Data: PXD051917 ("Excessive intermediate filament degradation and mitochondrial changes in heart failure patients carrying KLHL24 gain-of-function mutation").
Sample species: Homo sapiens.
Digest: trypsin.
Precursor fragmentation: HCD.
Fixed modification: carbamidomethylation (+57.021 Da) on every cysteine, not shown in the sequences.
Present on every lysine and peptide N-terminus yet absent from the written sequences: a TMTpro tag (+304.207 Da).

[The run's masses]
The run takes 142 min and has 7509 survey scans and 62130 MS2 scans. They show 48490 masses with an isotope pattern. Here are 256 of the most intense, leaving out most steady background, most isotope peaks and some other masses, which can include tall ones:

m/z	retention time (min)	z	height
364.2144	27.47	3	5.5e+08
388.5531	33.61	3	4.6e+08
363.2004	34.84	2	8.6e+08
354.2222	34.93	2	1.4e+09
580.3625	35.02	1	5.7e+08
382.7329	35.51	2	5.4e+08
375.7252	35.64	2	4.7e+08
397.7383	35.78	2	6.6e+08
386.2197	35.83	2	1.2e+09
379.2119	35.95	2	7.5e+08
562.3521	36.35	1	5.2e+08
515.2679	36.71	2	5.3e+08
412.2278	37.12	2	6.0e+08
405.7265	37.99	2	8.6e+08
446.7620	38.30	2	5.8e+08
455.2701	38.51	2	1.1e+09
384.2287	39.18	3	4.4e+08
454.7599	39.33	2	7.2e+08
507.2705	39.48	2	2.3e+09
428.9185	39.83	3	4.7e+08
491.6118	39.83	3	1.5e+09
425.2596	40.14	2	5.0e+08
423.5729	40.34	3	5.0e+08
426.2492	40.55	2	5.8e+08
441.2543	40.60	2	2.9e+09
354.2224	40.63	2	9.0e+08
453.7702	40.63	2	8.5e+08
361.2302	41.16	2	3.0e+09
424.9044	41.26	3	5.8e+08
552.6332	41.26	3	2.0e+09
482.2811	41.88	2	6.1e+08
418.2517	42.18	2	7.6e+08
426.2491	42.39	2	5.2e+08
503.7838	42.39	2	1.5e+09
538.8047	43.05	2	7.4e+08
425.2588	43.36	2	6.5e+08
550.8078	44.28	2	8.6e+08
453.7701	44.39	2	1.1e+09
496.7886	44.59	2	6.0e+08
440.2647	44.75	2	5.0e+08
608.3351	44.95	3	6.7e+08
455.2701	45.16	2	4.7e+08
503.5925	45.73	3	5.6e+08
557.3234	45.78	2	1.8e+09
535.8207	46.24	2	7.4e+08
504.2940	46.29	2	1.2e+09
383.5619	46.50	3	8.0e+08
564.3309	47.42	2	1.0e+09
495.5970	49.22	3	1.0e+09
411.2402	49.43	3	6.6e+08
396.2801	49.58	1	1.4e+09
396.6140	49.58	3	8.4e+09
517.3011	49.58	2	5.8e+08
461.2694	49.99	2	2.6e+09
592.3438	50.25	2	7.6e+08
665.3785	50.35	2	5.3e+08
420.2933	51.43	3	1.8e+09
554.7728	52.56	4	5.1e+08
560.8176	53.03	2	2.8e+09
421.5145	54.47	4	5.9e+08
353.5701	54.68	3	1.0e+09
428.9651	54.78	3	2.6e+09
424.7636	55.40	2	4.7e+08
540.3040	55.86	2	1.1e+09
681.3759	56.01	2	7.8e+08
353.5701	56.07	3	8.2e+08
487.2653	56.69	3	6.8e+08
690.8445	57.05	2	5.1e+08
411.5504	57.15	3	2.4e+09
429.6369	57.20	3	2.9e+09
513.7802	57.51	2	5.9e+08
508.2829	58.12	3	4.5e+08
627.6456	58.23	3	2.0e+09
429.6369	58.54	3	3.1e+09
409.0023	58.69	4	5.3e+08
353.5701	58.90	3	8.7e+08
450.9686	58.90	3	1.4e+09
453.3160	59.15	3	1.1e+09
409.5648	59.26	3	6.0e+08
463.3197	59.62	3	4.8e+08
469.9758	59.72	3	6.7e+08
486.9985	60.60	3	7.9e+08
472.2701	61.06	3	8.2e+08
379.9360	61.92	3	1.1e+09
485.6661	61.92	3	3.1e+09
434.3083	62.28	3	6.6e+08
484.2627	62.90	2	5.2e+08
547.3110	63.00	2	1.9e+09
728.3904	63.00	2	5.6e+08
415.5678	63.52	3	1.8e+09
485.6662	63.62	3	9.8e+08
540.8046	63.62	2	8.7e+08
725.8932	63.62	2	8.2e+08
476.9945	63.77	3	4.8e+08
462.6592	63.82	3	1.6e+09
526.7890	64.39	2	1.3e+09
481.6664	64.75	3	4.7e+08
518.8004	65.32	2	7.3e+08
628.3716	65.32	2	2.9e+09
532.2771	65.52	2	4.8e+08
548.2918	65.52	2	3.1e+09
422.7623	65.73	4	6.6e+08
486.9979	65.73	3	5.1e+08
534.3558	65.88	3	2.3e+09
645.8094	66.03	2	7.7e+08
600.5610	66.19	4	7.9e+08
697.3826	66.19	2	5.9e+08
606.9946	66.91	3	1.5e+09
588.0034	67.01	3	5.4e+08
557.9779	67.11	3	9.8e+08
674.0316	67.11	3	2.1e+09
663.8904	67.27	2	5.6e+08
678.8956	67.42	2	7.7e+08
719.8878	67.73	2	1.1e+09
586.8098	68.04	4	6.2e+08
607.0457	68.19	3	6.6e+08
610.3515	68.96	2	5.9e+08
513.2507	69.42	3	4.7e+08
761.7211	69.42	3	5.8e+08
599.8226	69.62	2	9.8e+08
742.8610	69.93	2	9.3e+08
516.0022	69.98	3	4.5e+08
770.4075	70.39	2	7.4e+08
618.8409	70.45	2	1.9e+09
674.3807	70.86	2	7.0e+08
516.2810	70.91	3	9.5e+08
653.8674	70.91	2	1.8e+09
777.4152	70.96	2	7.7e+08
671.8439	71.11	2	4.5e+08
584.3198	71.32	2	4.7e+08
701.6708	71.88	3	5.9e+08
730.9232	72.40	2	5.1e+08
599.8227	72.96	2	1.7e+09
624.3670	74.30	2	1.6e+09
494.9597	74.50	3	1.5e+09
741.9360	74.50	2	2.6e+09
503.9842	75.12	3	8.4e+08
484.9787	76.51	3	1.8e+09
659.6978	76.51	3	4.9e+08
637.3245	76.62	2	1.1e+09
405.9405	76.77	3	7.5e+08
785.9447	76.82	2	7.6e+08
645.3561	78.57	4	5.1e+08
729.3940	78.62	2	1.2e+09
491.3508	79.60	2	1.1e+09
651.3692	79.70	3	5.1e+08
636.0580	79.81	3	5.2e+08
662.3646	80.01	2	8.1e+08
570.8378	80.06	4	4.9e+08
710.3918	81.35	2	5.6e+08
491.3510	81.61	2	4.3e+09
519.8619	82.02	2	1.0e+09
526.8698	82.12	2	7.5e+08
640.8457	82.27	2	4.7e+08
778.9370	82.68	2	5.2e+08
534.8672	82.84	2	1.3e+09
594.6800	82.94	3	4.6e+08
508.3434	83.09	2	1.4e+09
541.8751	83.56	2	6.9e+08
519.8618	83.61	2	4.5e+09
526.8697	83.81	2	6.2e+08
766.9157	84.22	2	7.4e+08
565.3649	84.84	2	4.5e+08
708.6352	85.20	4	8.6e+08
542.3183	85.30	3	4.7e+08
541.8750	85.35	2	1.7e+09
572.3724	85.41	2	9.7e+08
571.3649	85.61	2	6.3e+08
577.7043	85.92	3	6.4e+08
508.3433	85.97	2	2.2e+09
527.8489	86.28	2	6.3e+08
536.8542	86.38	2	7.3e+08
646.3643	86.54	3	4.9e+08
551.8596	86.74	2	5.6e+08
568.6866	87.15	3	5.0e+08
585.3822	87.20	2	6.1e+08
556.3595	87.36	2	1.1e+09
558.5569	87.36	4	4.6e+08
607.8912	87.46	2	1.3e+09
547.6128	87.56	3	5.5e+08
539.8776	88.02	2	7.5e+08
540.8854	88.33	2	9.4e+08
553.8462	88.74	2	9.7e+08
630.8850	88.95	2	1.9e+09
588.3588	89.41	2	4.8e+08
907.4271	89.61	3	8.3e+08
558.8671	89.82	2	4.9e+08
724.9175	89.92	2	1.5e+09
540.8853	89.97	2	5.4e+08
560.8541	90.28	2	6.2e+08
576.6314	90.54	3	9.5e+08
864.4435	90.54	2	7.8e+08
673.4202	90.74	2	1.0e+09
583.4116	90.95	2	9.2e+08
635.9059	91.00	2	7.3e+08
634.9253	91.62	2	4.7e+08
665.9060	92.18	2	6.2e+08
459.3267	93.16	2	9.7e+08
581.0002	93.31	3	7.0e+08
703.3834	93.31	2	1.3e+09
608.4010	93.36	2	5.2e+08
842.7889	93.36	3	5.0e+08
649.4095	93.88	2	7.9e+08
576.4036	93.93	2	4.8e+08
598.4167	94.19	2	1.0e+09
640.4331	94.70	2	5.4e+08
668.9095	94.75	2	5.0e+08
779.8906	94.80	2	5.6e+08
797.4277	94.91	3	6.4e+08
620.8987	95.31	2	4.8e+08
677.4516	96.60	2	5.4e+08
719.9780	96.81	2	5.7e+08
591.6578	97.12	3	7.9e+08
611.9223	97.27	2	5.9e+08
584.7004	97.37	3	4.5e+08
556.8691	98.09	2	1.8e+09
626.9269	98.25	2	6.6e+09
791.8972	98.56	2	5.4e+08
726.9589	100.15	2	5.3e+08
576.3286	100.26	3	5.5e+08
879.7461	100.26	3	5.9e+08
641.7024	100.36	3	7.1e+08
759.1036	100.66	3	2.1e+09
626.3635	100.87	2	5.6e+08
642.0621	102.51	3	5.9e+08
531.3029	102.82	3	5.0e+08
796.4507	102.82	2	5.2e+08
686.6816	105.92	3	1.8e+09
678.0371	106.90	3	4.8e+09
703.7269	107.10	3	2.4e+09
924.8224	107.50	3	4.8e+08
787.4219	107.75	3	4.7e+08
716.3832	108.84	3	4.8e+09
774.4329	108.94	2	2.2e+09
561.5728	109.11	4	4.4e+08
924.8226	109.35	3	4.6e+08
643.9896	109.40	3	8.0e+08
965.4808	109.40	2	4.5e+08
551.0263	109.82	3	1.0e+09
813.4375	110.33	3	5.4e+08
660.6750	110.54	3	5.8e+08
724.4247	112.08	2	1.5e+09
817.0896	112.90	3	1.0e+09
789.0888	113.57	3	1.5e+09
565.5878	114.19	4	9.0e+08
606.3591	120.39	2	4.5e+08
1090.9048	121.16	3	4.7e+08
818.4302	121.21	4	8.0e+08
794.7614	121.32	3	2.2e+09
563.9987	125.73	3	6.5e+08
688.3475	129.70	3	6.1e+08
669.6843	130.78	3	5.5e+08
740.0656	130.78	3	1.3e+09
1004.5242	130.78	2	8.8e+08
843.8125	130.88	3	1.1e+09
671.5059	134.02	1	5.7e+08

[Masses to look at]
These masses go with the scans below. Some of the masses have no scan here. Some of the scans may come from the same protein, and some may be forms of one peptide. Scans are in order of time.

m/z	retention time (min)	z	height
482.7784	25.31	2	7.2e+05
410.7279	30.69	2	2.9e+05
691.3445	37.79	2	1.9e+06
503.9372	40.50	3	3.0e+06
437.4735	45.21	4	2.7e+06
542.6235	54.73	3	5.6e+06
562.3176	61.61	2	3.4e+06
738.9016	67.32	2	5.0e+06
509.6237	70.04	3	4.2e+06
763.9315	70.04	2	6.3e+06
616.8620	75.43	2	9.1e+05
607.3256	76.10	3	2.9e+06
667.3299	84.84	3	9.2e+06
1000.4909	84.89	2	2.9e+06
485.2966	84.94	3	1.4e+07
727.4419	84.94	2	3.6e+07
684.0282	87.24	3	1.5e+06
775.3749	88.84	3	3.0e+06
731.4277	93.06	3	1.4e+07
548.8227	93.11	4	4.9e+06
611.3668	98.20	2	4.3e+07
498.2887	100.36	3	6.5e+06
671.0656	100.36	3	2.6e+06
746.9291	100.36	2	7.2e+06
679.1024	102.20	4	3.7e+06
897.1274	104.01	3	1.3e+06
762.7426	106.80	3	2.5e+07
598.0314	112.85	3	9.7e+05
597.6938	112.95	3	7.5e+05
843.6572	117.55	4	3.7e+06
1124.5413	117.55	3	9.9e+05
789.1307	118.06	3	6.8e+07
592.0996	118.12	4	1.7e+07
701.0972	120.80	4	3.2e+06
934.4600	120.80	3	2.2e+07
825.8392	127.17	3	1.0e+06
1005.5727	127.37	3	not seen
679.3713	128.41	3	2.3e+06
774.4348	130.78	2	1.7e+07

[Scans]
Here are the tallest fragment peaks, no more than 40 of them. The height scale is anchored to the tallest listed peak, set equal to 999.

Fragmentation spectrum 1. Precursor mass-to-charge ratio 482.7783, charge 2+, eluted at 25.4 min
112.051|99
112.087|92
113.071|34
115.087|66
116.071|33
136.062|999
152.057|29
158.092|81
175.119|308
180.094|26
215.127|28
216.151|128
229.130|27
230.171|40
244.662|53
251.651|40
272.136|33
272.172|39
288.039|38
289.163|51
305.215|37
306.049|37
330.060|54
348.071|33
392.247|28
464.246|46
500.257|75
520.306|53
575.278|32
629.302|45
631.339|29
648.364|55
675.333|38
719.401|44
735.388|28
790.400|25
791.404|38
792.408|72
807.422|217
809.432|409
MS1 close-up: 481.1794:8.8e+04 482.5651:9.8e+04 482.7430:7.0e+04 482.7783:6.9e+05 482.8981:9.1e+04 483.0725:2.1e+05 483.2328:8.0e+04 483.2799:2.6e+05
Assignment: SGQAAAR (medium, 65%)
Fragment assignments: 175.119 = y1; 392.247 = b1; 648.364 = b4; 719.401 = b5; 158.092 = y1-NH3; 229.130 = y2-NH3; 631.339 = b4-NH3; 112.087 = immonium R-NH3; 305.215 = tag ion

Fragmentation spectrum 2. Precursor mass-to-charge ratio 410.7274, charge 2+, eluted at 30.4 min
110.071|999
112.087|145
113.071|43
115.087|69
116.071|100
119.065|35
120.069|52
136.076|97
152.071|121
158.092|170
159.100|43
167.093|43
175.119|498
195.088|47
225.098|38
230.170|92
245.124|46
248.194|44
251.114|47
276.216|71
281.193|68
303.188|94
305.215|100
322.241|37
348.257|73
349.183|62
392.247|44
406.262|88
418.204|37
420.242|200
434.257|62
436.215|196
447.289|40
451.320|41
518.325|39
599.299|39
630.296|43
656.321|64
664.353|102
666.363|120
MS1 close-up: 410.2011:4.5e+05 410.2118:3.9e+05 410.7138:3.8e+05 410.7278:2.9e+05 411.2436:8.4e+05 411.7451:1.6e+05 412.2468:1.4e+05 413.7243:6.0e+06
Assignment: none found

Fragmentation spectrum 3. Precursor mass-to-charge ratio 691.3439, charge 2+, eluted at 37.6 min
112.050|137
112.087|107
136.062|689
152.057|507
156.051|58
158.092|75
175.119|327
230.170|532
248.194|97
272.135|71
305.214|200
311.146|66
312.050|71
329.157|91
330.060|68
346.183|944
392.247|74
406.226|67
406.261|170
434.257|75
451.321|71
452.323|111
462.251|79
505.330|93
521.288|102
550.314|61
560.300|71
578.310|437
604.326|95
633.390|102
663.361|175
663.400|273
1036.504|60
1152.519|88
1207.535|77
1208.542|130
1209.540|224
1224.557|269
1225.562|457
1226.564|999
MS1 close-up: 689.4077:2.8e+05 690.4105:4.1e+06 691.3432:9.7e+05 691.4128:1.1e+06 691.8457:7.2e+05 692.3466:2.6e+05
Assignment: TVQCQDGNR (high, 99%)
Fragment assignments: 175.119 = y1; 346.183 = y3; 406.261 = b1; 505.330 = b2; 633.390 = b3; 1036.504 = b6; 158.092 = y1-NH3; 272.135 = y2-NH3; 329.157 = y3-NH3; 112.087 = immonium R-NH3; 305.214 = tag ion

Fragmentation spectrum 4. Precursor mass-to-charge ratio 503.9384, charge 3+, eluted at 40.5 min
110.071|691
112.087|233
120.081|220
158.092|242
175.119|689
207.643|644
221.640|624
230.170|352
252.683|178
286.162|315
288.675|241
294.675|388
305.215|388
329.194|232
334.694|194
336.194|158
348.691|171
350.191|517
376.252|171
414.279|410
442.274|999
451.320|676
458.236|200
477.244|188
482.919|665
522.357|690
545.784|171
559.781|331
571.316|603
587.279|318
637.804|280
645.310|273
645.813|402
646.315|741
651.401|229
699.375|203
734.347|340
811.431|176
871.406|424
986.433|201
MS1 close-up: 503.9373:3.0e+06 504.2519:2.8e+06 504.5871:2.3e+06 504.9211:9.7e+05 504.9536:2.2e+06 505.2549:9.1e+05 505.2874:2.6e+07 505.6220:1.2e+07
Assignment: HEQCEAK (high, 99%)
Fragment assignments: 451.320 = y1; 522.357 = y2; 651.401 = y3; 811.431 = y4; 442.274 = b1; 221.640 = b1 2+; 571.316 = b2; 286.162 = b2 2+; 699.375 = b3; 350.191 = b3 2+; 414.279 = a1; 110.071 = immonium H; 305.215 = tag ion

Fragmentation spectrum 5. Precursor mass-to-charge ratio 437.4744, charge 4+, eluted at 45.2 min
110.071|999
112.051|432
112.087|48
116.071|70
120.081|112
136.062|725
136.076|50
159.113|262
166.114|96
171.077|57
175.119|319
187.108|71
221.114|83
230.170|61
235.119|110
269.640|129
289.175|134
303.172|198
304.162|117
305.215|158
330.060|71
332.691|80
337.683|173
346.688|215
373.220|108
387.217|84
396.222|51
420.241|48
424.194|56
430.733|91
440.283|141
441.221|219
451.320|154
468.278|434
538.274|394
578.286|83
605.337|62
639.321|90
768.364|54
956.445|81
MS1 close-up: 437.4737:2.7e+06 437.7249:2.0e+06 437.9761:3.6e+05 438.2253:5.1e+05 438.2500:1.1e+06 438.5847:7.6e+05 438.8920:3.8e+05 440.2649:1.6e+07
Assignment: YHSVSTETPHER (high, 99%)
Fragment assignments: 175.119 = y1; 304.162 = y2; 441.221 = y3; 221.114 = y3 2+; 538.274 = y4; 269.640 = y4 2+; 639.321 = y5; 768.364 = y6; 956.445 = y8; 468.278 = b1; 605.337 = b2; 303.172 = b2 2+; 346.688 = b3 2+; 396.222 = b4 2+; 424.194 = y3-NH3; 337.683 = b3-H2O 2+; 387.217 = b4-H2O 2+; 430.733 = b5-H2O 2+; 440.283 = a1; 159.113 = internal-SV-CO; 187.108 = internal-SV; 235.119 = internal-PH; 110.071 = immonium H; 112.087 = immonium R-NH3; 136.076 = immonium Y; 305.215 = tag ion

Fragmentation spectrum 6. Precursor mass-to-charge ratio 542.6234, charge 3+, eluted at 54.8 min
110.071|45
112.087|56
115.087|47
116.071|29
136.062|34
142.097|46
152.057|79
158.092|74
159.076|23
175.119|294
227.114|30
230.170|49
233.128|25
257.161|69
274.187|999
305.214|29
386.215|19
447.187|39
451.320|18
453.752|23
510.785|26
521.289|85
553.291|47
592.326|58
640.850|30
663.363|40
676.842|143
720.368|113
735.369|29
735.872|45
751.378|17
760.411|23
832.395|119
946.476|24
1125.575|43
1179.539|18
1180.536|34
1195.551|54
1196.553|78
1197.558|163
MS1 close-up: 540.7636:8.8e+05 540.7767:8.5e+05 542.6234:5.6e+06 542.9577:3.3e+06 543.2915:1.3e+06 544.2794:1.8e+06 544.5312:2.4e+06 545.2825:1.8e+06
Assignment: TDAASRPYADVR (high, 99%)
Fragment assignments: 175.119 = y1; 274.187 = y2; 720.368 = y6; 553.291 = y10 2+; 521.289 = b2; 592.326 = b3; 663.363 = b4; 453.752 = b6 2+; 676.842 = b10 2+; 158.092 = y1-NH3; 257.161 = y2-NH3; 946.476 = y8-NH3; 159.076 = internal-AS; 386.215 = internal-AASR; 447.187 = internal-PYAD; 112.087 = immonium R-NH3; 305.214 = tag ion

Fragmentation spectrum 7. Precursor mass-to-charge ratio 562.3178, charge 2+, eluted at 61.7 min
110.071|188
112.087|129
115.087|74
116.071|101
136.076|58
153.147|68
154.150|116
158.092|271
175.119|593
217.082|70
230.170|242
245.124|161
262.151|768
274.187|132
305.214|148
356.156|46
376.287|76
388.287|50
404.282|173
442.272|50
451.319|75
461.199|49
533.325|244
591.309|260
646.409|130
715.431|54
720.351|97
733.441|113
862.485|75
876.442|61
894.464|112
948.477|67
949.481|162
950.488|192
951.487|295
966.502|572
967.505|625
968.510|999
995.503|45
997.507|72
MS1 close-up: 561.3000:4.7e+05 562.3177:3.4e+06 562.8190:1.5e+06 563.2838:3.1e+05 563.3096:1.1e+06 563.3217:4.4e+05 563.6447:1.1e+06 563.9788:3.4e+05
Assignment: VELSESR (high, 99%)
Fragment assignments: 175.119 = y1; 262.151 = y2; 591.309 = y5; 720.351 = y6; 404.282 = b1; 533.325 = b2; 646.409 = b3; 733.441 = b4; 862.485 = b5; 158.092 = y1-NH3; 245.124 = y2-NH3; 461.199 = y4-NH3; 715.431 = b4-H2O; 376.287 = a1; 112.087 = immonium R-NH3; 305.214 = tag ion

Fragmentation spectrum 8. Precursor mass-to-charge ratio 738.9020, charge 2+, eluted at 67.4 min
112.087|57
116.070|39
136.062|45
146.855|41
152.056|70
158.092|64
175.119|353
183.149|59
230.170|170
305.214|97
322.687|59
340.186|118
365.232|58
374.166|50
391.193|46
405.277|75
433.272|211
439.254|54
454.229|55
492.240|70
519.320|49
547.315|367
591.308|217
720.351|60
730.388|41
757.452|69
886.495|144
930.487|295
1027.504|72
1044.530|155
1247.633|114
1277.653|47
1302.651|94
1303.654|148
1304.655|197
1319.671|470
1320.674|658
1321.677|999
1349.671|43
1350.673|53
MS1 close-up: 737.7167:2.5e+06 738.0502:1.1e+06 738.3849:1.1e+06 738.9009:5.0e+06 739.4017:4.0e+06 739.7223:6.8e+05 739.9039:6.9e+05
Assignment: QNPIEVTSER (high, 99%)
Fragment assignments: 175.119 = y1; 391.193 = y3; 492.240 = y4; 591.308 = y5; 720.351 = y6; 930.487 = y8; 1044.530 = y9; 433.272 = b1; 547.315 = b2; 757.452 = b4; 886.495 = b5; 158.092 = y1-NH3; 374.166 = y3-NH3; 1027.504 = y9-NH3; 405.277 = a1; 519.320 = a2; 730.388 = p-NH3 2+; 340.186 = internal-PIE; 439.254 = internal-PIEV; 454.229 = internal-NPIE; 112.087 = immonium R-NH3; 305.214 = tag ion

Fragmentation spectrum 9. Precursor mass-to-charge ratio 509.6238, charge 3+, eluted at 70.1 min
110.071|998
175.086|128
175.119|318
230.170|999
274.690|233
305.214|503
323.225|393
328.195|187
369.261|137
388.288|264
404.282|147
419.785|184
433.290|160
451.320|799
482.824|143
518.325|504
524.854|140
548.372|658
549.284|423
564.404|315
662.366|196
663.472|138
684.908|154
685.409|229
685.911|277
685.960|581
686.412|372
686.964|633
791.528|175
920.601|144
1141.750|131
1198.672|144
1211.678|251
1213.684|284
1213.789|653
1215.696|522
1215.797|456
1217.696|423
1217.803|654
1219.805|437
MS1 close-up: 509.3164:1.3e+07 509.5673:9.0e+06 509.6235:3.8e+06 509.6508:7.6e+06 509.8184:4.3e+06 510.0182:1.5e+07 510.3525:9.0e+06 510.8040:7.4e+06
Assignment: DELTESPK (fairly high, 95%)
Fragment assignments: 451.320 = y1; 548.372 = y2; 274.690 = y2 2+; 549.284 = b2; 662.366 = b3; 305.214 = tag ion

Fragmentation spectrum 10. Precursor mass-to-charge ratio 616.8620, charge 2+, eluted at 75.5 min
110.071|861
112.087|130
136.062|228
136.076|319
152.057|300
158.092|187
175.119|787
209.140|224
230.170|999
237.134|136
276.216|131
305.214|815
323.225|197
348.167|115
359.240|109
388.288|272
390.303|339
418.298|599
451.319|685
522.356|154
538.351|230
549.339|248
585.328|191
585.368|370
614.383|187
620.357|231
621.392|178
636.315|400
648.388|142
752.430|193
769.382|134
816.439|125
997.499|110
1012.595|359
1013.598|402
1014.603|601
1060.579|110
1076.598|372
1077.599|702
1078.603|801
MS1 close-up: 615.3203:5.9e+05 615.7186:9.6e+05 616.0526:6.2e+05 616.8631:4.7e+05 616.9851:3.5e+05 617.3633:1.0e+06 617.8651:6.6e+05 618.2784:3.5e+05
Assignment: TIEPEALR (fairly high, 85%)
Fragment assignments: 175.119 = y1; 359.240 = y3; 585.328 = y5; 648.388 = b3; 158.092 = y1-NH3; 112.087 = immonium R-NH3; 305.214 = tag ion

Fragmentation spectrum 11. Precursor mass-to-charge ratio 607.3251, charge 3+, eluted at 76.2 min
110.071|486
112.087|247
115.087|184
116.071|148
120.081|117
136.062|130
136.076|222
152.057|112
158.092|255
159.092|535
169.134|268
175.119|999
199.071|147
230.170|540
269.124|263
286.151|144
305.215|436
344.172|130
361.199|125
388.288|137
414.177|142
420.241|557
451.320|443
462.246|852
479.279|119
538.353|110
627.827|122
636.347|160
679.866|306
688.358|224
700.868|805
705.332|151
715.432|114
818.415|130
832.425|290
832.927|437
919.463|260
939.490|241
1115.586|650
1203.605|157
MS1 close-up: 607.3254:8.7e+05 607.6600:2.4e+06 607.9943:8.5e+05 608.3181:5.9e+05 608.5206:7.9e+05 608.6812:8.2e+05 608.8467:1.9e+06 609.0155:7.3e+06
Assignment: DERPVTIQDTWR (high, 99%)
Fragment assignments: 175.119 = y1; 361.199 = y2; 462.246 = y3; 705.332 = y5; 818.415 = y6; 919.463 = y7; 1115.586 = y9; 636.347 = y10 2+; 700.868 = y11 2+; 420.241 = b1; 679.866 = b9 2+; 158.092 = y1-NH3; 344.172 = y2-NH3; 688.358 = b3-NH3; 286.151 = internal-ER; 112.087 = immonium R-NH3; 159.092 = immonium W; 305.215 = tag ion

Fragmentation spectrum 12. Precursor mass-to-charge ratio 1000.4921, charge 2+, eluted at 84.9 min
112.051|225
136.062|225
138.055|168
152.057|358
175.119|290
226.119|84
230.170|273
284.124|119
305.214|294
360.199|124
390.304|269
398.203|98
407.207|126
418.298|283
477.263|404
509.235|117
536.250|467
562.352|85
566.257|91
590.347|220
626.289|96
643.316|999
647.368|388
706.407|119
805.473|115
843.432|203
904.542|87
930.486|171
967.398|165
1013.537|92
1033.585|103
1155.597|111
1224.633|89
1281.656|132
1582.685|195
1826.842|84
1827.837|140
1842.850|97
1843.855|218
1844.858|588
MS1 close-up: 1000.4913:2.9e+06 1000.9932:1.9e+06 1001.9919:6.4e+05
Assignment: ISGGSVVEMQGDEMTR (high, 99%)
Fragment assignments: 175.119 = y1; 407.207 = y3; 536.250 = y4; 967.398 = y8; 1582.685 = y15; 418.298 = b1; 562.352 = b3; 706.407 = b5; 805.473 = b6; 904.542 = b7; 1033.585 = b8; 390.304 = a1; 305.214 = tag ion

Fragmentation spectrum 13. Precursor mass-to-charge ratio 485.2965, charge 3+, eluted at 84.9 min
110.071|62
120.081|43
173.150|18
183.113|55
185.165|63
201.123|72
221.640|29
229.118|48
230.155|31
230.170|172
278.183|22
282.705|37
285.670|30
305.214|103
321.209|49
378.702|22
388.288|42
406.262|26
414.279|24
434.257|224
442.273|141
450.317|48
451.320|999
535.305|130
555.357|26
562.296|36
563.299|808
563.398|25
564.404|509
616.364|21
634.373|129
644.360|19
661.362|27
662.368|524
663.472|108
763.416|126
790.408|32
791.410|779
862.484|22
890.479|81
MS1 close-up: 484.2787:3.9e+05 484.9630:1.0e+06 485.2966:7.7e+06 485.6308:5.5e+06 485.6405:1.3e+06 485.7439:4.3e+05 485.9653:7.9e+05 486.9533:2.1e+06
Assignment: EEVEVLK (high, 98%)
Fragment assignments: 451.320 = y1; 564.404 = y2; 282.705 = y2 2+; 663.472 = y3; 434.257 = b1; 563.299 = b2; 662.368 = b3; 791.410 = b4; 890.479 = b5; 644.360 = b3-H2O; 406.262 = a1; 535.305 = a2; 634.373 = a3; 763.416 = a4; 862.484 = a5; 201.123 = internal-EV-CO; 229.118 = internal-EV; 305.214 = tag ion

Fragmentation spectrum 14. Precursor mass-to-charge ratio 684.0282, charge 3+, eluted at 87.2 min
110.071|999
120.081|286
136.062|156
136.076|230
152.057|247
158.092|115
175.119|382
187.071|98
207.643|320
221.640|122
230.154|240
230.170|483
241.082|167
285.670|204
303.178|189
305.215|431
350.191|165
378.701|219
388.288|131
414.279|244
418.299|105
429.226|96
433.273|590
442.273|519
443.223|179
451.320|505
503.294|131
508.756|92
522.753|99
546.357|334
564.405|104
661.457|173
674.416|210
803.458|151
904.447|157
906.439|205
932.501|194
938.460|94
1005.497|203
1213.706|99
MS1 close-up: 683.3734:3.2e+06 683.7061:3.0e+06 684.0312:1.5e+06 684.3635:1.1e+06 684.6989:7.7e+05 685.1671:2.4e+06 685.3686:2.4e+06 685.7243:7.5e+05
Assignment: QIQEEITGNTEALSGR (high, 99%)
Fragment assignments: 175.119 = y1; 503.294 = y5; 904.447 = y9; 1005.497 = y10; 433.273 = b1; 546.357 = b2; 674.416 = b3; 803.458 = b4; 932.501 = b5; 158.092 = y1-NH3; 305.215 = tag ion

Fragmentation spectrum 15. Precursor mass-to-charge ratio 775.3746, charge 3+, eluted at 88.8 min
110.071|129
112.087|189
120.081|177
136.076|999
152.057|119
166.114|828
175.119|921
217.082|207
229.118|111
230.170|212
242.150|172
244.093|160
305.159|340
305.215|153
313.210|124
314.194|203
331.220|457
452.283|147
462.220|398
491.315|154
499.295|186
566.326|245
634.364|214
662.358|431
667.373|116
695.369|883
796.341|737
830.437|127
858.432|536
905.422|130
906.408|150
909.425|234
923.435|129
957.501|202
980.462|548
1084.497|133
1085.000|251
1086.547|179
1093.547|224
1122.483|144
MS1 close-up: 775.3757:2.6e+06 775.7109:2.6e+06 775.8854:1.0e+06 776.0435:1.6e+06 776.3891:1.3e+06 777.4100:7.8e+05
Assignment: FNEYVEVTDAQDYDRR (high, 99%)
Fragment assignments: 175.119 = y1; 331.220 = y2; 166.114 = y2 2+; 305.159 = y4 2+; 923.435 = y7; 462.220 = y7 2+; 452.283 = b1; 566.326 = b2; 695.369 = b3; 858.432 = b4; 957.501 = b5; 1086.547 = b6; 313.210 = y2-H2O; 314.194 = y2-NH3; 905.422 = y7-H2O; 906.408 = y7-NH3; 1122.483 = y9-NH3; 667.373 = a3; 830.437 = a4; 217.082 = internal-TD; 229.118 = internal-VE; 244.093 = internal-NE; 112.087 = immonium R-NH3; 120.081 = immonium F; 136.076 = immonium Y; 305.215 = tag ion

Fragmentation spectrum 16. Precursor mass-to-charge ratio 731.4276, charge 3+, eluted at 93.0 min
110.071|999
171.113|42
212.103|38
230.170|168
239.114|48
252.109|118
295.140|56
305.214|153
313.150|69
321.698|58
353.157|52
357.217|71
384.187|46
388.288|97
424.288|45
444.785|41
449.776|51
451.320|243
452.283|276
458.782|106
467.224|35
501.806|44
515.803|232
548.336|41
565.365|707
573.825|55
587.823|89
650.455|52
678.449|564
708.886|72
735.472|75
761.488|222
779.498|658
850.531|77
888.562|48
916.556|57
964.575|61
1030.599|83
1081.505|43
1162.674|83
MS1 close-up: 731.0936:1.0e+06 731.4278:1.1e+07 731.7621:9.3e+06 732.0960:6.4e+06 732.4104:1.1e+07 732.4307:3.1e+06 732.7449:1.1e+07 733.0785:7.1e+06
Assignment: FLITHNPTNATLNK (fairly high, 95%); or FLITHNPTNTALNK (very low, 5%)
The peaks leave doubt about the order of one residue pair.
Fragment assignments, assuming the first: 451.320 = y1; 850.531 = y5; 964.575 = y6; 1162.674 = y8; 452.283 = b1; 565.365 = b2; 678.449 = b3; 779.498 = b4; 916.556 = b5; 458.782 = b5 2+; 1030.599 = b6; 515.803 = b6 2+; 548.336 = y2-NH3; 761.488 = b4-H2O; 449.776 = b5-H2O 2+; 424.288 = a1; 650.455 = a3; 888.562 = a5; 212.103 = internal-NP; 239.114 = internal-TH; 252.109 = internal-HN; 295.140 = internal-NPT-H2O; 313.150 = internal-NPT; 353.157 = internal-THN; 384.187 = internal-PTNA; 110.071 = immonium H; 305.214 = tag ion

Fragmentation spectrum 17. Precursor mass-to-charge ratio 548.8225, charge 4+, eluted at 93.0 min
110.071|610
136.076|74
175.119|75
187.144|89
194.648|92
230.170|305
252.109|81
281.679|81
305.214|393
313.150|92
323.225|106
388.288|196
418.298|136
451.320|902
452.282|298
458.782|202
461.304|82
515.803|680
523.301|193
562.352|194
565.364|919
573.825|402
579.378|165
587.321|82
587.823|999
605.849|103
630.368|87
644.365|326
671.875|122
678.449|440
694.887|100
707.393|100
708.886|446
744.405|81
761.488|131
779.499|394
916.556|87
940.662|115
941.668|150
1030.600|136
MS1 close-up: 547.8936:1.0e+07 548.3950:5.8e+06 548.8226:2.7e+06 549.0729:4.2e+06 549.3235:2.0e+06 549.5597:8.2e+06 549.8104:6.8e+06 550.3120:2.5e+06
Same neutral mass as scan 16, in a different charge state and at about the same time. The peaks in common include scan 16's b2, b3, b4, b5, b5 2+, b6, b6 2+ and y1.
Assignment: FLITHNPTNATLNK (high, 99%)
Fragment assignments: 451.320 = y1; 452.282 = b1; 565.364 = b2; 678.449 = b3; 779.499 = b4; 916.556 = b5; 458.782 = b5 2+; 1030.600 = b6; 515.803 = b6 2+; 671.875 = b9 2+; 707.393 = b10 2+; 761.488 = b4-H2O; 605.849 = b8-H2O 2+; 252.109 = internal-HN; 313.150 = internal-NPT; 110.071 = immonium H; 305.214 = tag ion

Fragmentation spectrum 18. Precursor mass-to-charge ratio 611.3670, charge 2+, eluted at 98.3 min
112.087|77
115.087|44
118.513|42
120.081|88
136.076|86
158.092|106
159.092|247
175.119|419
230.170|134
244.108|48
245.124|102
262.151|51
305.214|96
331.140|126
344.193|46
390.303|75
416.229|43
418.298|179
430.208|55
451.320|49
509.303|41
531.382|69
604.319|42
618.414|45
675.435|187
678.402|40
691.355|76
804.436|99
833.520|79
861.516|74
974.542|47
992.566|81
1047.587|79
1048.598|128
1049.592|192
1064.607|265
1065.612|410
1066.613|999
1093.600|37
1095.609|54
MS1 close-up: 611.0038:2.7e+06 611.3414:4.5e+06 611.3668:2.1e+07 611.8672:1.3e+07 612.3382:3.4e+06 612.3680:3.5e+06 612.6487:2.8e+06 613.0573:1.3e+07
Assignment: LISGWVSR (high, 99%)
Fragment assignments: 175.119 = y1; 262.151 = y2; 604.319 = y5; 691.355 = y6; 804.436 = y7; 418.298 = b1; 531.382 = b2; 618.414 = b3; 675.435 = b4; 861.516 = b5; 158.092 = y1-NH3; 245.124 = y2-NH3; 344.193 = y3-NH3; 390.303 = a1; 833.520 = a5; 331.140 = internal-SGW; 430.208 = internal-SGWV; 112.087 = immonium R-NH3; 159.092 = immonium W; 305.214 = tag ion

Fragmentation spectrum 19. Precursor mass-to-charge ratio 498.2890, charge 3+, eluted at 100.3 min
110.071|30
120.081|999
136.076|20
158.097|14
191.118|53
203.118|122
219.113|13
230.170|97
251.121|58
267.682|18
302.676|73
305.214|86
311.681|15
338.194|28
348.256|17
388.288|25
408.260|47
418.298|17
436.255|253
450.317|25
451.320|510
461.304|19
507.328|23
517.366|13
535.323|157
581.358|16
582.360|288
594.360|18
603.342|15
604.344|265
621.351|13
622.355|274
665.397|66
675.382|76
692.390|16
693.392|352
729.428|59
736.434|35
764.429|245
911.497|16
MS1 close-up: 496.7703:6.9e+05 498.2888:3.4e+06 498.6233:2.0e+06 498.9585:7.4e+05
Assignment: MVSAAFMK (high, 99%)
Fragment assignments: 451.320 = y1; 582.360 = y2; 729.428 = y3; 436.255 = b1; 535.323 = b2; 622.355 = b3; 693.392 = b4; 764.429 = b5; 911.497 = b6; 604.344 = b3-H2O; 675.382 = b4-H2O; 408.260 = a1; 507.328 = a2; 594.360 = a3; 665.397 = a4; 736.434 = a5; 191.118 = internal-AF-CO; 219.113 = internal-AF; 120.081 = immonium F; 305.214 = tag ion

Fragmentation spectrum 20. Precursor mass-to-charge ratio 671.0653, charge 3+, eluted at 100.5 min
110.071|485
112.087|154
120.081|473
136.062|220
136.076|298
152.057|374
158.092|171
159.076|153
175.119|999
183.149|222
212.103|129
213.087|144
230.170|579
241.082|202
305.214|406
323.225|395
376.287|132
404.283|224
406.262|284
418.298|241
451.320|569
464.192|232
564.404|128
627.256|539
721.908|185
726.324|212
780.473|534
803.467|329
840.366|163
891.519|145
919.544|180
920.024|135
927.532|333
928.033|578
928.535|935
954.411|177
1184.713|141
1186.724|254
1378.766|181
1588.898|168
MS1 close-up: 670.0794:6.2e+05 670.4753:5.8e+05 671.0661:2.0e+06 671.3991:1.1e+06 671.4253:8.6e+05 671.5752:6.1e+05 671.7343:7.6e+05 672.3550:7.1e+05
Assignment: TPLGSAMLRPNPILAR (fairly high, 90%)
Fragment assignments: 175.119 = y1; 780.473 = y7; 803.467 = y15 2+; 406.262 = b1; 721.908 = b11 2+; 158.092 = y1-NH3; 919.544 = y8-NH3; 1378.766 = y13-NH3; 1588.898 = y15-NH3; 112.087 = immonium R-NH3; 305.214 = tag ion

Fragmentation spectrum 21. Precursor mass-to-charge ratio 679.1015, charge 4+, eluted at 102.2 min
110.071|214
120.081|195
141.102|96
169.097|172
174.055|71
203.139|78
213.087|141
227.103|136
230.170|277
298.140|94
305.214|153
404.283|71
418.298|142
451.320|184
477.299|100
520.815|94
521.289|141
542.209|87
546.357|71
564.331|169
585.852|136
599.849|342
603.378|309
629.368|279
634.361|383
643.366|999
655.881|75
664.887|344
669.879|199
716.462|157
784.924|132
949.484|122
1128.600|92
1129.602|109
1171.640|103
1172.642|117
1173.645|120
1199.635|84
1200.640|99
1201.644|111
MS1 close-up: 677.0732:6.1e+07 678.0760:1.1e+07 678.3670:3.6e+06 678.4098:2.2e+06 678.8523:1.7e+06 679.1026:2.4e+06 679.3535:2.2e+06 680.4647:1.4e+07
Assignment: TDKSSASAPDVDDPEAFPALA picked at isotope +1 (fairly high, 90%)
Fragment assignments: 203.139 = y2; 521.289 = b2; 477.299 = b3 2+; 520.815 = b4 2+; 564.331 = b5 2+; 599.849 = b6 2+; 643.366 = b7 2+; 784.924 = b10 2+; 949.484 = b13 2+; 634.361 = b7-H2O 2+; 669.879 = b8-H2O 2+; 141.102 = internal-AP-CO; 169.097 = internal-AP; 213.087 = internal-PD; 227.103 = internal-PE; 298.140 = internal-PEA; 542.209 = internal-PDVDD; 120.081 = immonium F; 305.214 = tag ion

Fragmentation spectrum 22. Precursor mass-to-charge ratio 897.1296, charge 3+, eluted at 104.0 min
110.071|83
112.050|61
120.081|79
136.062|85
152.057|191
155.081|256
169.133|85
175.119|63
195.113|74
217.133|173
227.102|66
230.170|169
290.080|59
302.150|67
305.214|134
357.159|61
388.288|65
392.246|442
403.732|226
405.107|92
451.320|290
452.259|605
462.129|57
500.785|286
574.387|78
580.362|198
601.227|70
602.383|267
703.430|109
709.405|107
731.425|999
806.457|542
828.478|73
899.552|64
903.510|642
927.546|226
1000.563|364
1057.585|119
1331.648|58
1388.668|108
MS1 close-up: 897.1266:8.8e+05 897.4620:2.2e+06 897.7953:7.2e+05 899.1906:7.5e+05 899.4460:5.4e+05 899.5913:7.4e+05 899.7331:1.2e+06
Assignment: SPLEPVCEDGPFGPPPEEK (high, 99%)
Fragment assignments: 451.320 = y1; 580.362 = y2; 709.405 = y3; 806.457 = y4; 403.732 = y4 2+; 903.510 = y5; 452.259 = y5 2+; 1000.563 = y6; 500.785 = y6 2+; 1057.585 = y7; 392.246 = b1; 602.383 = b3; 731.425 = b4; 828.478 = b5; 927.546 = b6; 1331.648 = b9; 1388.668 = b10; 574.387 = a3; 703.430 = a4; 899.552 = a6; 155.081 = internal-GP; 195.113 = internal-PP; 227.102 = internal-EP; 290.080 = internal-CE; 302.150 = internal-GPF; 357.159 = internal-PVC; 405.107 = internal-CED; 462.129 = internal-CEDG; 601.227 = internal-PVCED; 120.081 = immonium F; 305.214 = tag ion

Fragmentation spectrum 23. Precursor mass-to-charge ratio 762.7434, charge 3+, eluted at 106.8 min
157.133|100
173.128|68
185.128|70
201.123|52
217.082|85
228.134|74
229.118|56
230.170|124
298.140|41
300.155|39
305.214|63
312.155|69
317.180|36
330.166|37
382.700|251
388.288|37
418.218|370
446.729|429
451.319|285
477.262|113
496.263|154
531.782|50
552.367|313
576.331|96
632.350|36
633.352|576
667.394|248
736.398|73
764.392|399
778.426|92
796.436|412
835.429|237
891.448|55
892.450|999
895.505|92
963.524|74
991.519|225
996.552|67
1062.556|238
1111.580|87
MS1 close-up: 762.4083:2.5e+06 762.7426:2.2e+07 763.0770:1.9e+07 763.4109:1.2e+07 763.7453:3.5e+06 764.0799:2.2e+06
Assignment: GDVGMAGVAIDTVEDTK (high, 99%)
Fragment assignments: 451.319 = y1; 552.367 = y2; 667.394 = y3; 796.436 = y4; 895.505 = y5; 996.552 = y6; 1111.580 = y7; 477.262 = b2; 576.331 = b3; 633.352 = b4; 764.392 = b5; 835.429 = b6; 892.450 = b7; 991.519 = b8; 1062.556 = b9; 778.426 = y4-H2O; 736.398 = a5; 963.524 = a8; 157.133 = internal-AI-CO; 173.128 = internal-TV-CO; 185.128 = internal-AI; 201.123 = internal-TV; 217.082 = internal-DT; 228.134 = internal-AGV; 229.118 = internal-ID; 300.155 = internal-AID; 312.155 = internal-IDT-H2O; 330.166 = internal-IDT; 305.214 = tag ion

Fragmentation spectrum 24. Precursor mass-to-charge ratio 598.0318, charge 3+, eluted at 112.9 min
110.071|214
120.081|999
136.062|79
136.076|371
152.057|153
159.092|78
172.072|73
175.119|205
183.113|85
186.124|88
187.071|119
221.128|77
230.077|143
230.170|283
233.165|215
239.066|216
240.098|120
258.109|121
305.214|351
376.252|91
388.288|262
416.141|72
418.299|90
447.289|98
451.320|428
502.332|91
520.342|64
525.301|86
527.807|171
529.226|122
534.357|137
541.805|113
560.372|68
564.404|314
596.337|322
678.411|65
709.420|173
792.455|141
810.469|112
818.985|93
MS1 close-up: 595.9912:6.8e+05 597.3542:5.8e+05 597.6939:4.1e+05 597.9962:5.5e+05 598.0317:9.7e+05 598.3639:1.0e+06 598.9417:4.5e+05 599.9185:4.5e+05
Assignment: YGAITFGNVLK picked at isotope +1 (fairly high, 90%)
Fragment assignments: 451.320 = y1; 564.404 = y2; 525.301 = b2; 596.337 = b3; 709.420 = b4; 810.469 = b5; 792.455 = b5-H2O; 172.072 = internal-GN; 120.081 = immonium F; 136.076 = immonium Y; 305.214 = tag ion

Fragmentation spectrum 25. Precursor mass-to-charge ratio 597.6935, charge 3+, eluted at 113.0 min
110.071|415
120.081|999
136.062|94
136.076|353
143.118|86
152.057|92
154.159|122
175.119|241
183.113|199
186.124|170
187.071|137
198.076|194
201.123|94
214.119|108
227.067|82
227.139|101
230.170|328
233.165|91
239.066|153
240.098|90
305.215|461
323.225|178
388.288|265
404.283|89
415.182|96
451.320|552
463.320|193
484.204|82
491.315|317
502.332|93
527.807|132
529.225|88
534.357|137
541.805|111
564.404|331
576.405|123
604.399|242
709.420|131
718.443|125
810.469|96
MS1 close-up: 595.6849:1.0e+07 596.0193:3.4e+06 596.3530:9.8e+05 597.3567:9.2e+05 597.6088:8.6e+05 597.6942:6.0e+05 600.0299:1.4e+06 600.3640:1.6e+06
Assignment: YGAITFGNVLK (fairly high, 90%)
Fragment assignments: 451.320 = y1; 564.404 = y2; 709.420 = b4; 810.469 = b5; 120.081 = immonium F; 136.076 = immonium Y; 305.215 = tag ion

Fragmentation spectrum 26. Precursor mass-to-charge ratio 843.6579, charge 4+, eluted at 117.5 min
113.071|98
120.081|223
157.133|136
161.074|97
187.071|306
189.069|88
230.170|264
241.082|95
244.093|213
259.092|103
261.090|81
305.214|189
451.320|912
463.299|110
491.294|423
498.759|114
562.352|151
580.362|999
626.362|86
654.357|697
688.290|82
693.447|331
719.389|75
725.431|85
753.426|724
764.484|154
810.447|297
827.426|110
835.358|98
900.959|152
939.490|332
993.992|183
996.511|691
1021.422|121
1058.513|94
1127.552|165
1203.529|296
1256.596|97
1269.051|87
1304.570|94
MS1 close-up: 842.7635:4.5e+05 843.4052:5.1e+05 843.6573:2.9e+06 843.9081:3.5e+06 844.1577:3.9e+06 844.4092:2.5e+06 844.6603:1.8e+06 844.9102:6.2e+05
Assignment: WYVGEGMEEGEFSEAREDMAALEK (high, 99%)
Fragment assignments: 451.320 = y1; 580.362 = y2; 693.447 = y3; 764.484 = y4; 719.389 = y10 2+; 827.426 = y12 2+; 900.959 = y13 2+; 993.992 = y15 2+; 1058.513 = y16 2+; 491.294 = b1; 654.357 = b2; 753.426 = b3; 810.447 = b4; 939.490 = b5; 996.511 = b6; 1127.552 = b7; 1256.596 = b8; 1203.529 = b18 2+; 1269.051 = b19 2+; 1304.570 = b20 2+; 562.352 = y2-H2O; 463.299 = a1; 626.362 = a2; 725.431 = a3; 161.074 = internal-GM-CO; 187.071 = internal-GE; 189.069 = internal-GM; 241.082 = internal-EE-H2O; 244.093 = internal-GEG; 259.092 = internal-EE; 261.090 = internal-ME; 120.081 = immonium F; 305.214 = tag ion

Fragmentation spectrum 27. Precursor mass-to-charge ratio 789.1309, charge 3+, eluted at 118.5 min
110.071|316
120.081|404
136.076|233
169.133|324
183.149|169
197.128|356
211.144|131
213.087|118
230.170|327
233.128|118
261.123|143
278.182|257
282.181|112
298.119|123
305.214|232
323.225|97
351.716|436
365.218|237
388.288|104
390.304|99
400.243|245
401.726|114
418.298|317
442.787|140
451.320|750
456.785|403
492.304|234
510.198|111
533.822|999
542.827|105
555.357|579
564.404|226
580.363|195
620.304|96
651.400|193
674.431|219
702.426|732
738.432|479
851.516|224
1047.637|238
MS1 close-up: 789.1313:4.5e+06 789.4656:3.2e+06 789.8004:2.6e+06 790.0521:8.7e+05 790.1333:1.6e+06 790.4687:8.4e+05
Assignment: IHFPLATYAPVISAEK (high, 99%)
Fragment assignments: 451.320 = y1; 580.363 = y2; 651.400 = y3; 738.432 = y4; 851.516 = y5; 1047.637 = y7; 418.298 = b1; 555.357 = b2; 278.182 = b2 2+; 702.426 = b3; 351.716 = b3 2+; 400.243 = b4 2+; 456.785 = b5 2+; 492.304 = b6 2+; 542.827 = b7 2+; 533.822 = b7-H2O 2+; 390.304 = a1; 674.431 = a3; 169.133 = internal-PV-CO; 183.149 = internal-PL-CO; 197.128 = internal-PV; 211.144 = internal-PL; 282.181 = internal-PLA; 110.071 = immonium H; 120.081 = immonium F; 136.076 = immonium Y; 305.214 = tag ion

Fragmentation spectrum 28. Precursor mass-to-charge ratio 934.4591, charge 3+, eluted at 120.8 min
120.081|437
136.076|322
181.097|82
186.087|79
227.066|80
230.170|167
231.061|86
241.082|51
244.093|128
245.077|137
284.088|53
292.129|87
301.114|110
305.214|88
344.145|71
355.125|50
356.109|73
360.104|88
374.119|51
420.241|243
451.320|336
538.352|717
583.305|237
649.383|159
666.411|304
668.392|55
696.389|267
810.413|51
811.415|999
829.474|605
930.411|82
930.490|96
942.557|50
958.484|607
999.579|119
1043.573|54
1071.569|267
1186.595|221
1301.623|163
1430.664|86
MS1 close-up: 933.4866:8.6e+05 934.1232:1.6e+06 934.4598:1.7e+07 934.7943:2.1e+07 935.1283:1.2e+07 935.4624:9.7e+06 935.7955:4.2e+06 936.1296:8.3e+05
Assignment: DYLDFLDDEEDQGIYQSK (high, 99%)
Fragment assignments: 451.320 = y1; 538.352 = y2; 666.411 = y3; 829.474 = y4; 942.557 = y5; 999.579 = y6; 420.241 = b1; 583.305 = b2; 696.389 = b3; 811.415 = b4; 958.484 = b5; 1071.569 = b6; 1186.595 = b7; 1301.623 = b8; 1430.664 = b9; 649.383 = y3-NH3; 668.392 = a3; 930.490 = a5; 1043.573 = a6; 186.087 = internal-QG; 227.066 = internal-DE-H2O; 231.061 = internal-DD; 244.093 = internal-DQ; 245.077 = internal-DE; 292.129 = internal-YQ; 301.114 = internal-DQG; 344.145 = internal-LDD; 356.109 = internal-DEE-H2O; 360.104 = internal-DDE; 374.119 = internal-DEE; 120.081 = immonium F; 136.076 = immonium Y; 305.214 = tag ion

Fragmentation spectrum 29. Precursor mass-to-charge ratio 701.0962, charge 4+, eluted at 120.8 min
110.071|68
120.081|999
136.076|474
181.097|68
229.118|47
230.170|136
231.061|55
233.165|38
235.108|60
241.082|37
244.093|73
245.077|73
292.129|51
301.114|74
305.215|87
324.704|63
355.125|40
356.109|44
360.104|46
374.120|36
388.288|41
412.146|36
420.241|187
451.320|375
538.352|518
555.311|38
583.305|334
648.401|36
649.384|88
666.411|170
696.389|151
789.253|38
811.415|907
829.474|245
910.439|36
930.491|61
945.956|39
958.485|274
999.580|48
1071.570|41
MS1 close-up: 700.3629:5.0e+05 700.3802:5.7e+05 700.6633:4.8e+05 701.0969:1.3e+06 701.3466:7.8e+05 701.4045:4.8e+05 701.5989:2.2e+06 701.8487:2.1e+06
Same neutral mass as scan 28, in a different charge state and at about the same time. Shared peaks include scan 28's b4, b5, b6, y1, y2, y3, y4 and y6.
Assignment: DYLDFLDDEEDQGIYQSK (high, 99%)
Fragment assignments: 451.320 = y1; 538.352 = y2; 666.411 = y3; 829.474 = y4; 999.580 = y6; 420.241 = b1; 583.305 = b2; 696.389 = b3; 811.415 = b4; 958.485 = b5; 1071.570 = b6; 648.401 = y3-H2O; 649.384 = y3-NH3; 324.704 = y3-H2O 2+; 555.311 = a2; 930.491 = a5; 229.118 = internal-LD; 231.061 = internal-DD; 244.093 = internal-DQ; 245.077 = internal-DE; 292.129 = internal-YQ; 301.114 = internal-DQG; 356.109 = internal-DEE-H2O; 360.104 = internal-DDE; 374.120 = internal-DEE; 120.081 = immonium F; 136.076 = immonium Y; 305.215 = tag ion

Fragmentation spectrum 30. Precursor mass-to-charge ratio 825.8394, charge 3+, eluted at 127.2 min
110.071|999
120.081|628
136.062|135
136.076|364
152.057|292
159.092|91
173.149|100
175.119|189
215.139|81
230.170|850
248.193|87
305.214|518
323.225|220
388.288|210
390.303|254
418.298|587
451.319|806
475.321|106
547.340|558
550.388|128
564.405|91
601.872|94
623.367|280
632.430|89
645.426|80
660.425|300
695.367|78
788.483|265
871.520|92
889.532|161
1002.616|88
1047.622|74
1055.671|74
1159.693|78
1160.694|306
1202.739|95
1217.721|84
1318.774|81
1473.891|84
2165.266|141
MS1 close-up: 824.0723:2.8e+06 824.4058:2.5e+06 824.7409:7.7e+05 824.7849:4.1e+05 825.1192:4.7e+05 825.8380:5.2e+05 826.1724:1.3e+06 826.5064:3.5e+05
Assignment: IEIQTLTGLFKGDK (high, 99%)
Fragment assignments: 451.319 = y1; 623.367 = y3; 1055.671 = y4; 1202.739 = y5; 601.872 = y5 2+; 1473.891 = y8; 418.298 = b1; 547.340 = b2; 660.425 = b3; 788.483 = b4; 889.532 = b5; 1002.616 = b6; 1160.694 = b8; 871.520 = b5-H2O; 390.303 = a1; 632.430 = a3; 215.139 = internal-TL; 120.081 = immonium F; 305.214 = tag ion

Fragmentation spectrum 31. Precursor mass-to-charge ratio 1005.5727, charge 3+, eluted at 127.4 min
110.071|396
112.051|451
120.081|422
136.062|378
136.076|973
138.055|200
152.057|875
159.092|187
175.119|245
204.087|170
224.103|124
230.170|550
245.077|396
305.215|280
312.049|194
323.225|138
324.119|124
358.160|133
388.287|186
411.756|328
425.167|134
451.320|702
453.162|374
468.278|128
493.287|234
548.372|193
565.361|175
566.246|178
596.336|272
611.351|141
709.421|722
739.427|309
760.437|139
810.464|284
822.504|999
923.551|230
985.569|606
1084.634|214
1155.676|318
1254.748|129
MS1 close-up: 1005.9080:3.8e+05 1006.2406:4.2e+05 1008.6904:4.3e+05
Assignment: YQLLYVAVPSGPPSTTILASSNK (high, 99%)
Fragment assignments: 451.320 = y1; 565.361 = y2; 739.427 = y4; 810.464 = y5; 923.551 = y6; 760.437 = y12 2+; 468.278 = b1; 596.336 = b2; 709.421 = b3; 822.504 = b4; 985.569 = b5; 1084.634 = b6; 1155.676 = b7; 1254.748 = b8; 611.351 = y9-NH3 2+; 136.076 = immonium Y; 305.215 = tag ion

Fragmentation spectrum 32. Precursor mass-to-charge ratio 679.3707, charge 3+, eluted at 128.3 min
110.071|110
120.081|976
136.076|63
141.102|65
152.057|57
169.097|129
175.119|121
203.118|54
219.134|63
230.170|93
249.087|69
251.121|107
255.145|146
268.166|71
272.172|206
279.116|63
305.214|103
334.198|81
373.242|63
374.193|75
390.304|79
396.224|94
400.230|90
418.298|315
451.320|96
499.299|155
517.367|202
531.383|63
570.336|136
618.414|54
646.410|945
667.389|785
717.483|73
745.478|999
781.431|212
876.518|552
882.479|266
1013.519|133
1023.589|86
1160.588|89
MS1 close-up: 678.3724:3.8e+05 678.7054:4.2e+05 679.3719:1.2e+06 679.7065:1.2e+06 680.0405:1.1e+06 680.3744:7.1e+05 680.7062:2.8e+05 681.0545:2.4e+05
Assignment: LVEVMFMTNPAVQPR (high, 99%)
Fragment assignments: 175.119 = y1; 272.172 = y2; 400.230 = y3; 499.299 = y4; 570.336 = y5; 667.389 = y6; 334.198 = y6 2+; 781.431 = y7; 882.479 = y8; 1013.519 = y9; 1160.588 = y10; 418.298 = b1; 517.367 = b2; 646.410 = b3; 745.478 = b4; 876.518 = b5; 1023.589 = b6; 255.145 = y2-NH3; 390.304 = a1; 618.414 = a3; 717.483 = a4; 141.102 = internal-PA-CO; 169.097 = internal-PA; 251.121 = internal-MF-CO; 268.166 = internal-PAV; 279.116 = internal-MF; 396.224 = internal-PAVQ; 120.081 = immonium F; 305.214 = tag ion

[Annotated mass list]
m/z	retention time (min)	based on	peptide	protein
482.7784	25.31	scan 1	SGQAAAR (uncertain)	ABCA2 (or a close relative), if the peptide is right
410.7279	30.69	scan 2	unknown	-
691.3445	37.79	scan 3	TVQCQDGNR	ADAMTS5
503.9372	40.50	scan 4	HEQCEAK	ADAMTS5
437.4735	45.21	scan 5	YHSVSTETPHER	TBC1D1
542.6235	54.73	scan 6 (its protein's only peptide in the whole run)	TDAASRPYADVR	NKTR (rests on one peptide)
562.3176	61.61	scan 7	VELSESR	MCM3
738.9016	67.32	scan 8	QNPIEVTSER	TSC22D1
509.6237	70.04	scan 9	DELTESPK	SERBP1
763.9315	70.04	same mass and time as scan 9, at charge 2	DELTESPK	SERBP1
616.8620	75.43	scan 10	TIEPEALR	ABCA2
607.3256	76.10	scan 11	DERPVTIQDTWR	PDGFRL
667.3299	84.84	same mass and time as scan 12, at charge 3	ISGGSVVEMQGDEMTR	IDH1
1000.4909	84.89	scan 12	ISGGSVVEMQGDEMTR	IDH1
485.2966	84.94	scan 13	EEVEVLK	TSC22D1 (or a close relative)
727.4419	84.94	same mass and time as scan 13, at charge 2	EEVEVLK	TSC22D1 (or a close relative)
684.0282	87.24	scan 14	QIQEEITGNTEALSGR	PARVA
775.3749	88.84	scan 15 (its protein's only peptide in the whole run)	FNEYVEVTDAQDYDRR	PHACTR4 (rests on one peptide)
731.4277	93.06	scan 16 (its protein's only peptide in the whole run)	FLITHNPTNATLNK	PTP4A1 (or a close relative) (rests on one peptide)
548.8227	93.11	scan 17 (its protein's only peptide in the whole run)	FLITHNPTNATLNK	PTP4A1 (or a close relative) (rests on one peptide)
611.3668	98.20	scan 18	LISGWVSR	XPO1
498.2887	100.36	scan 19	MVSAAFMK	MCM3
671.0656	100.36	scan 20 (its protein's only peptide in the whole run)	TPLGSAMLRPNPILAR	NFKBIB (rests on one peptide)
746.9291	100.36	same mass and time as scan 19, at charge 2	MVSAAFMK	MCM3
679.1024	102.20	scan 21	TDKSSASAPDVDDPEAFPALA picked at isotope +1	SERBP1
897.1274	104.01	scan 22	SPLEPVCEDGPFGPPPEEK	TBC1D1
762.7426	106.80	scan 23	GDVGMAGVAIDTVEDTK	MMUT
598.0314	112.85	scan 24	YGAITFGNVLK picked at isotope +1	ABCA2
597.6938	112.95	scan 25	YGAITFGNVLK	ABCA2
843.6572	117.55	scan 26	WYVGEGMEEGEFSEAREDMAALEK	TUBA1A (or a close relative)
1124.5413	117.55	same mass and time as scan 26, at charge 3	WYVGEGMEEGEFSEAREDMAALEK	TUBA1A (or a close relative)
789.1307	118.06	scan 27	IHFPLATYAPVISAEK	TUBA1A (or a close relative)
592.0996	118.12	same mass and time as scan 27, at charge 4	IHFPLATYAPVISAEK	TUBA1A (or a close relative)
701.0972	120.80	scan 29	DYLDFLDDEEDQGIYQSK	MCM3
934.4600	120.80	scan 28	DYLDFLDDEEDQGIYQSK	MCM3
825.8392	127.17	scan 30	IEIQTLTGLFKGDK	CASP6
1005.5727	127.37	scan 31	YQLLYVAVPSGPPSTTILASSNK	PDGFRL
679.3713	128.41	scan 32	LVEVMFMTNPAVQPR	UBE4B
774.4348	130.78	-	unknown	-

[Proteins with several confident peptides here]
- Scans 3 and 4: 2 peptides of A disintegrin and metalloproteinase with thrombospondin motifs 5 (ADAMTS5, Q9UNA0). These scans cover residues 630-636 and 899-907 of its 930 residues.
- Scans 5 and 22: 2 peptides of TBC1 domain family member 1 (TBC1D1, Q86TI0). These scans cover residues 625-636 and 695-713 of its 1168 residues.
- Scans 7, 19, 28 and 29: 3 peptides of DNA replication licensing factor MCM3 (MCM3, P25205). These scans cover residues 18-35, 562-569 and 737-743 of its 808 residues.
- Scans 8 and 13: 2 peptides of TSC22 domain family protein 1 (TSC22D1, Q15714). These scans cover residues 453-462 and 1001-1007 of its 1073 residues. 1 of the peptides could also come from a close relative.
- Scans 9 and 21: 2 peptides of SERPINE1 mRNA-binding protein 1 (SERBP1, Q8NC51). These scans cover residues 229-236 and 388-408 of its 408 residues.
- Scans 10, 24 and 25: 2 peptides of ATP-binding cassette sub-family A member 2 (ABCA2, Q9BZC7). These scans cover residues 422-429 and 1694-1704 of its 2435 residues. Scan 1 may belong here too.
- Scans 11 and 31: 2 peptides of Platelet-derived growth factor receptor-like protein (PDGFRL, Q15198). These scans cover residues 260-282 and 314-325 of its 375 residues.
- Scans 26 and 27: 2 peptides of Tubulin alpha-1A chain (TUBA1A, Q71U36). These scans cover residues 265-280 and 407-430 of its 451 residues. Each could also come from a close relative.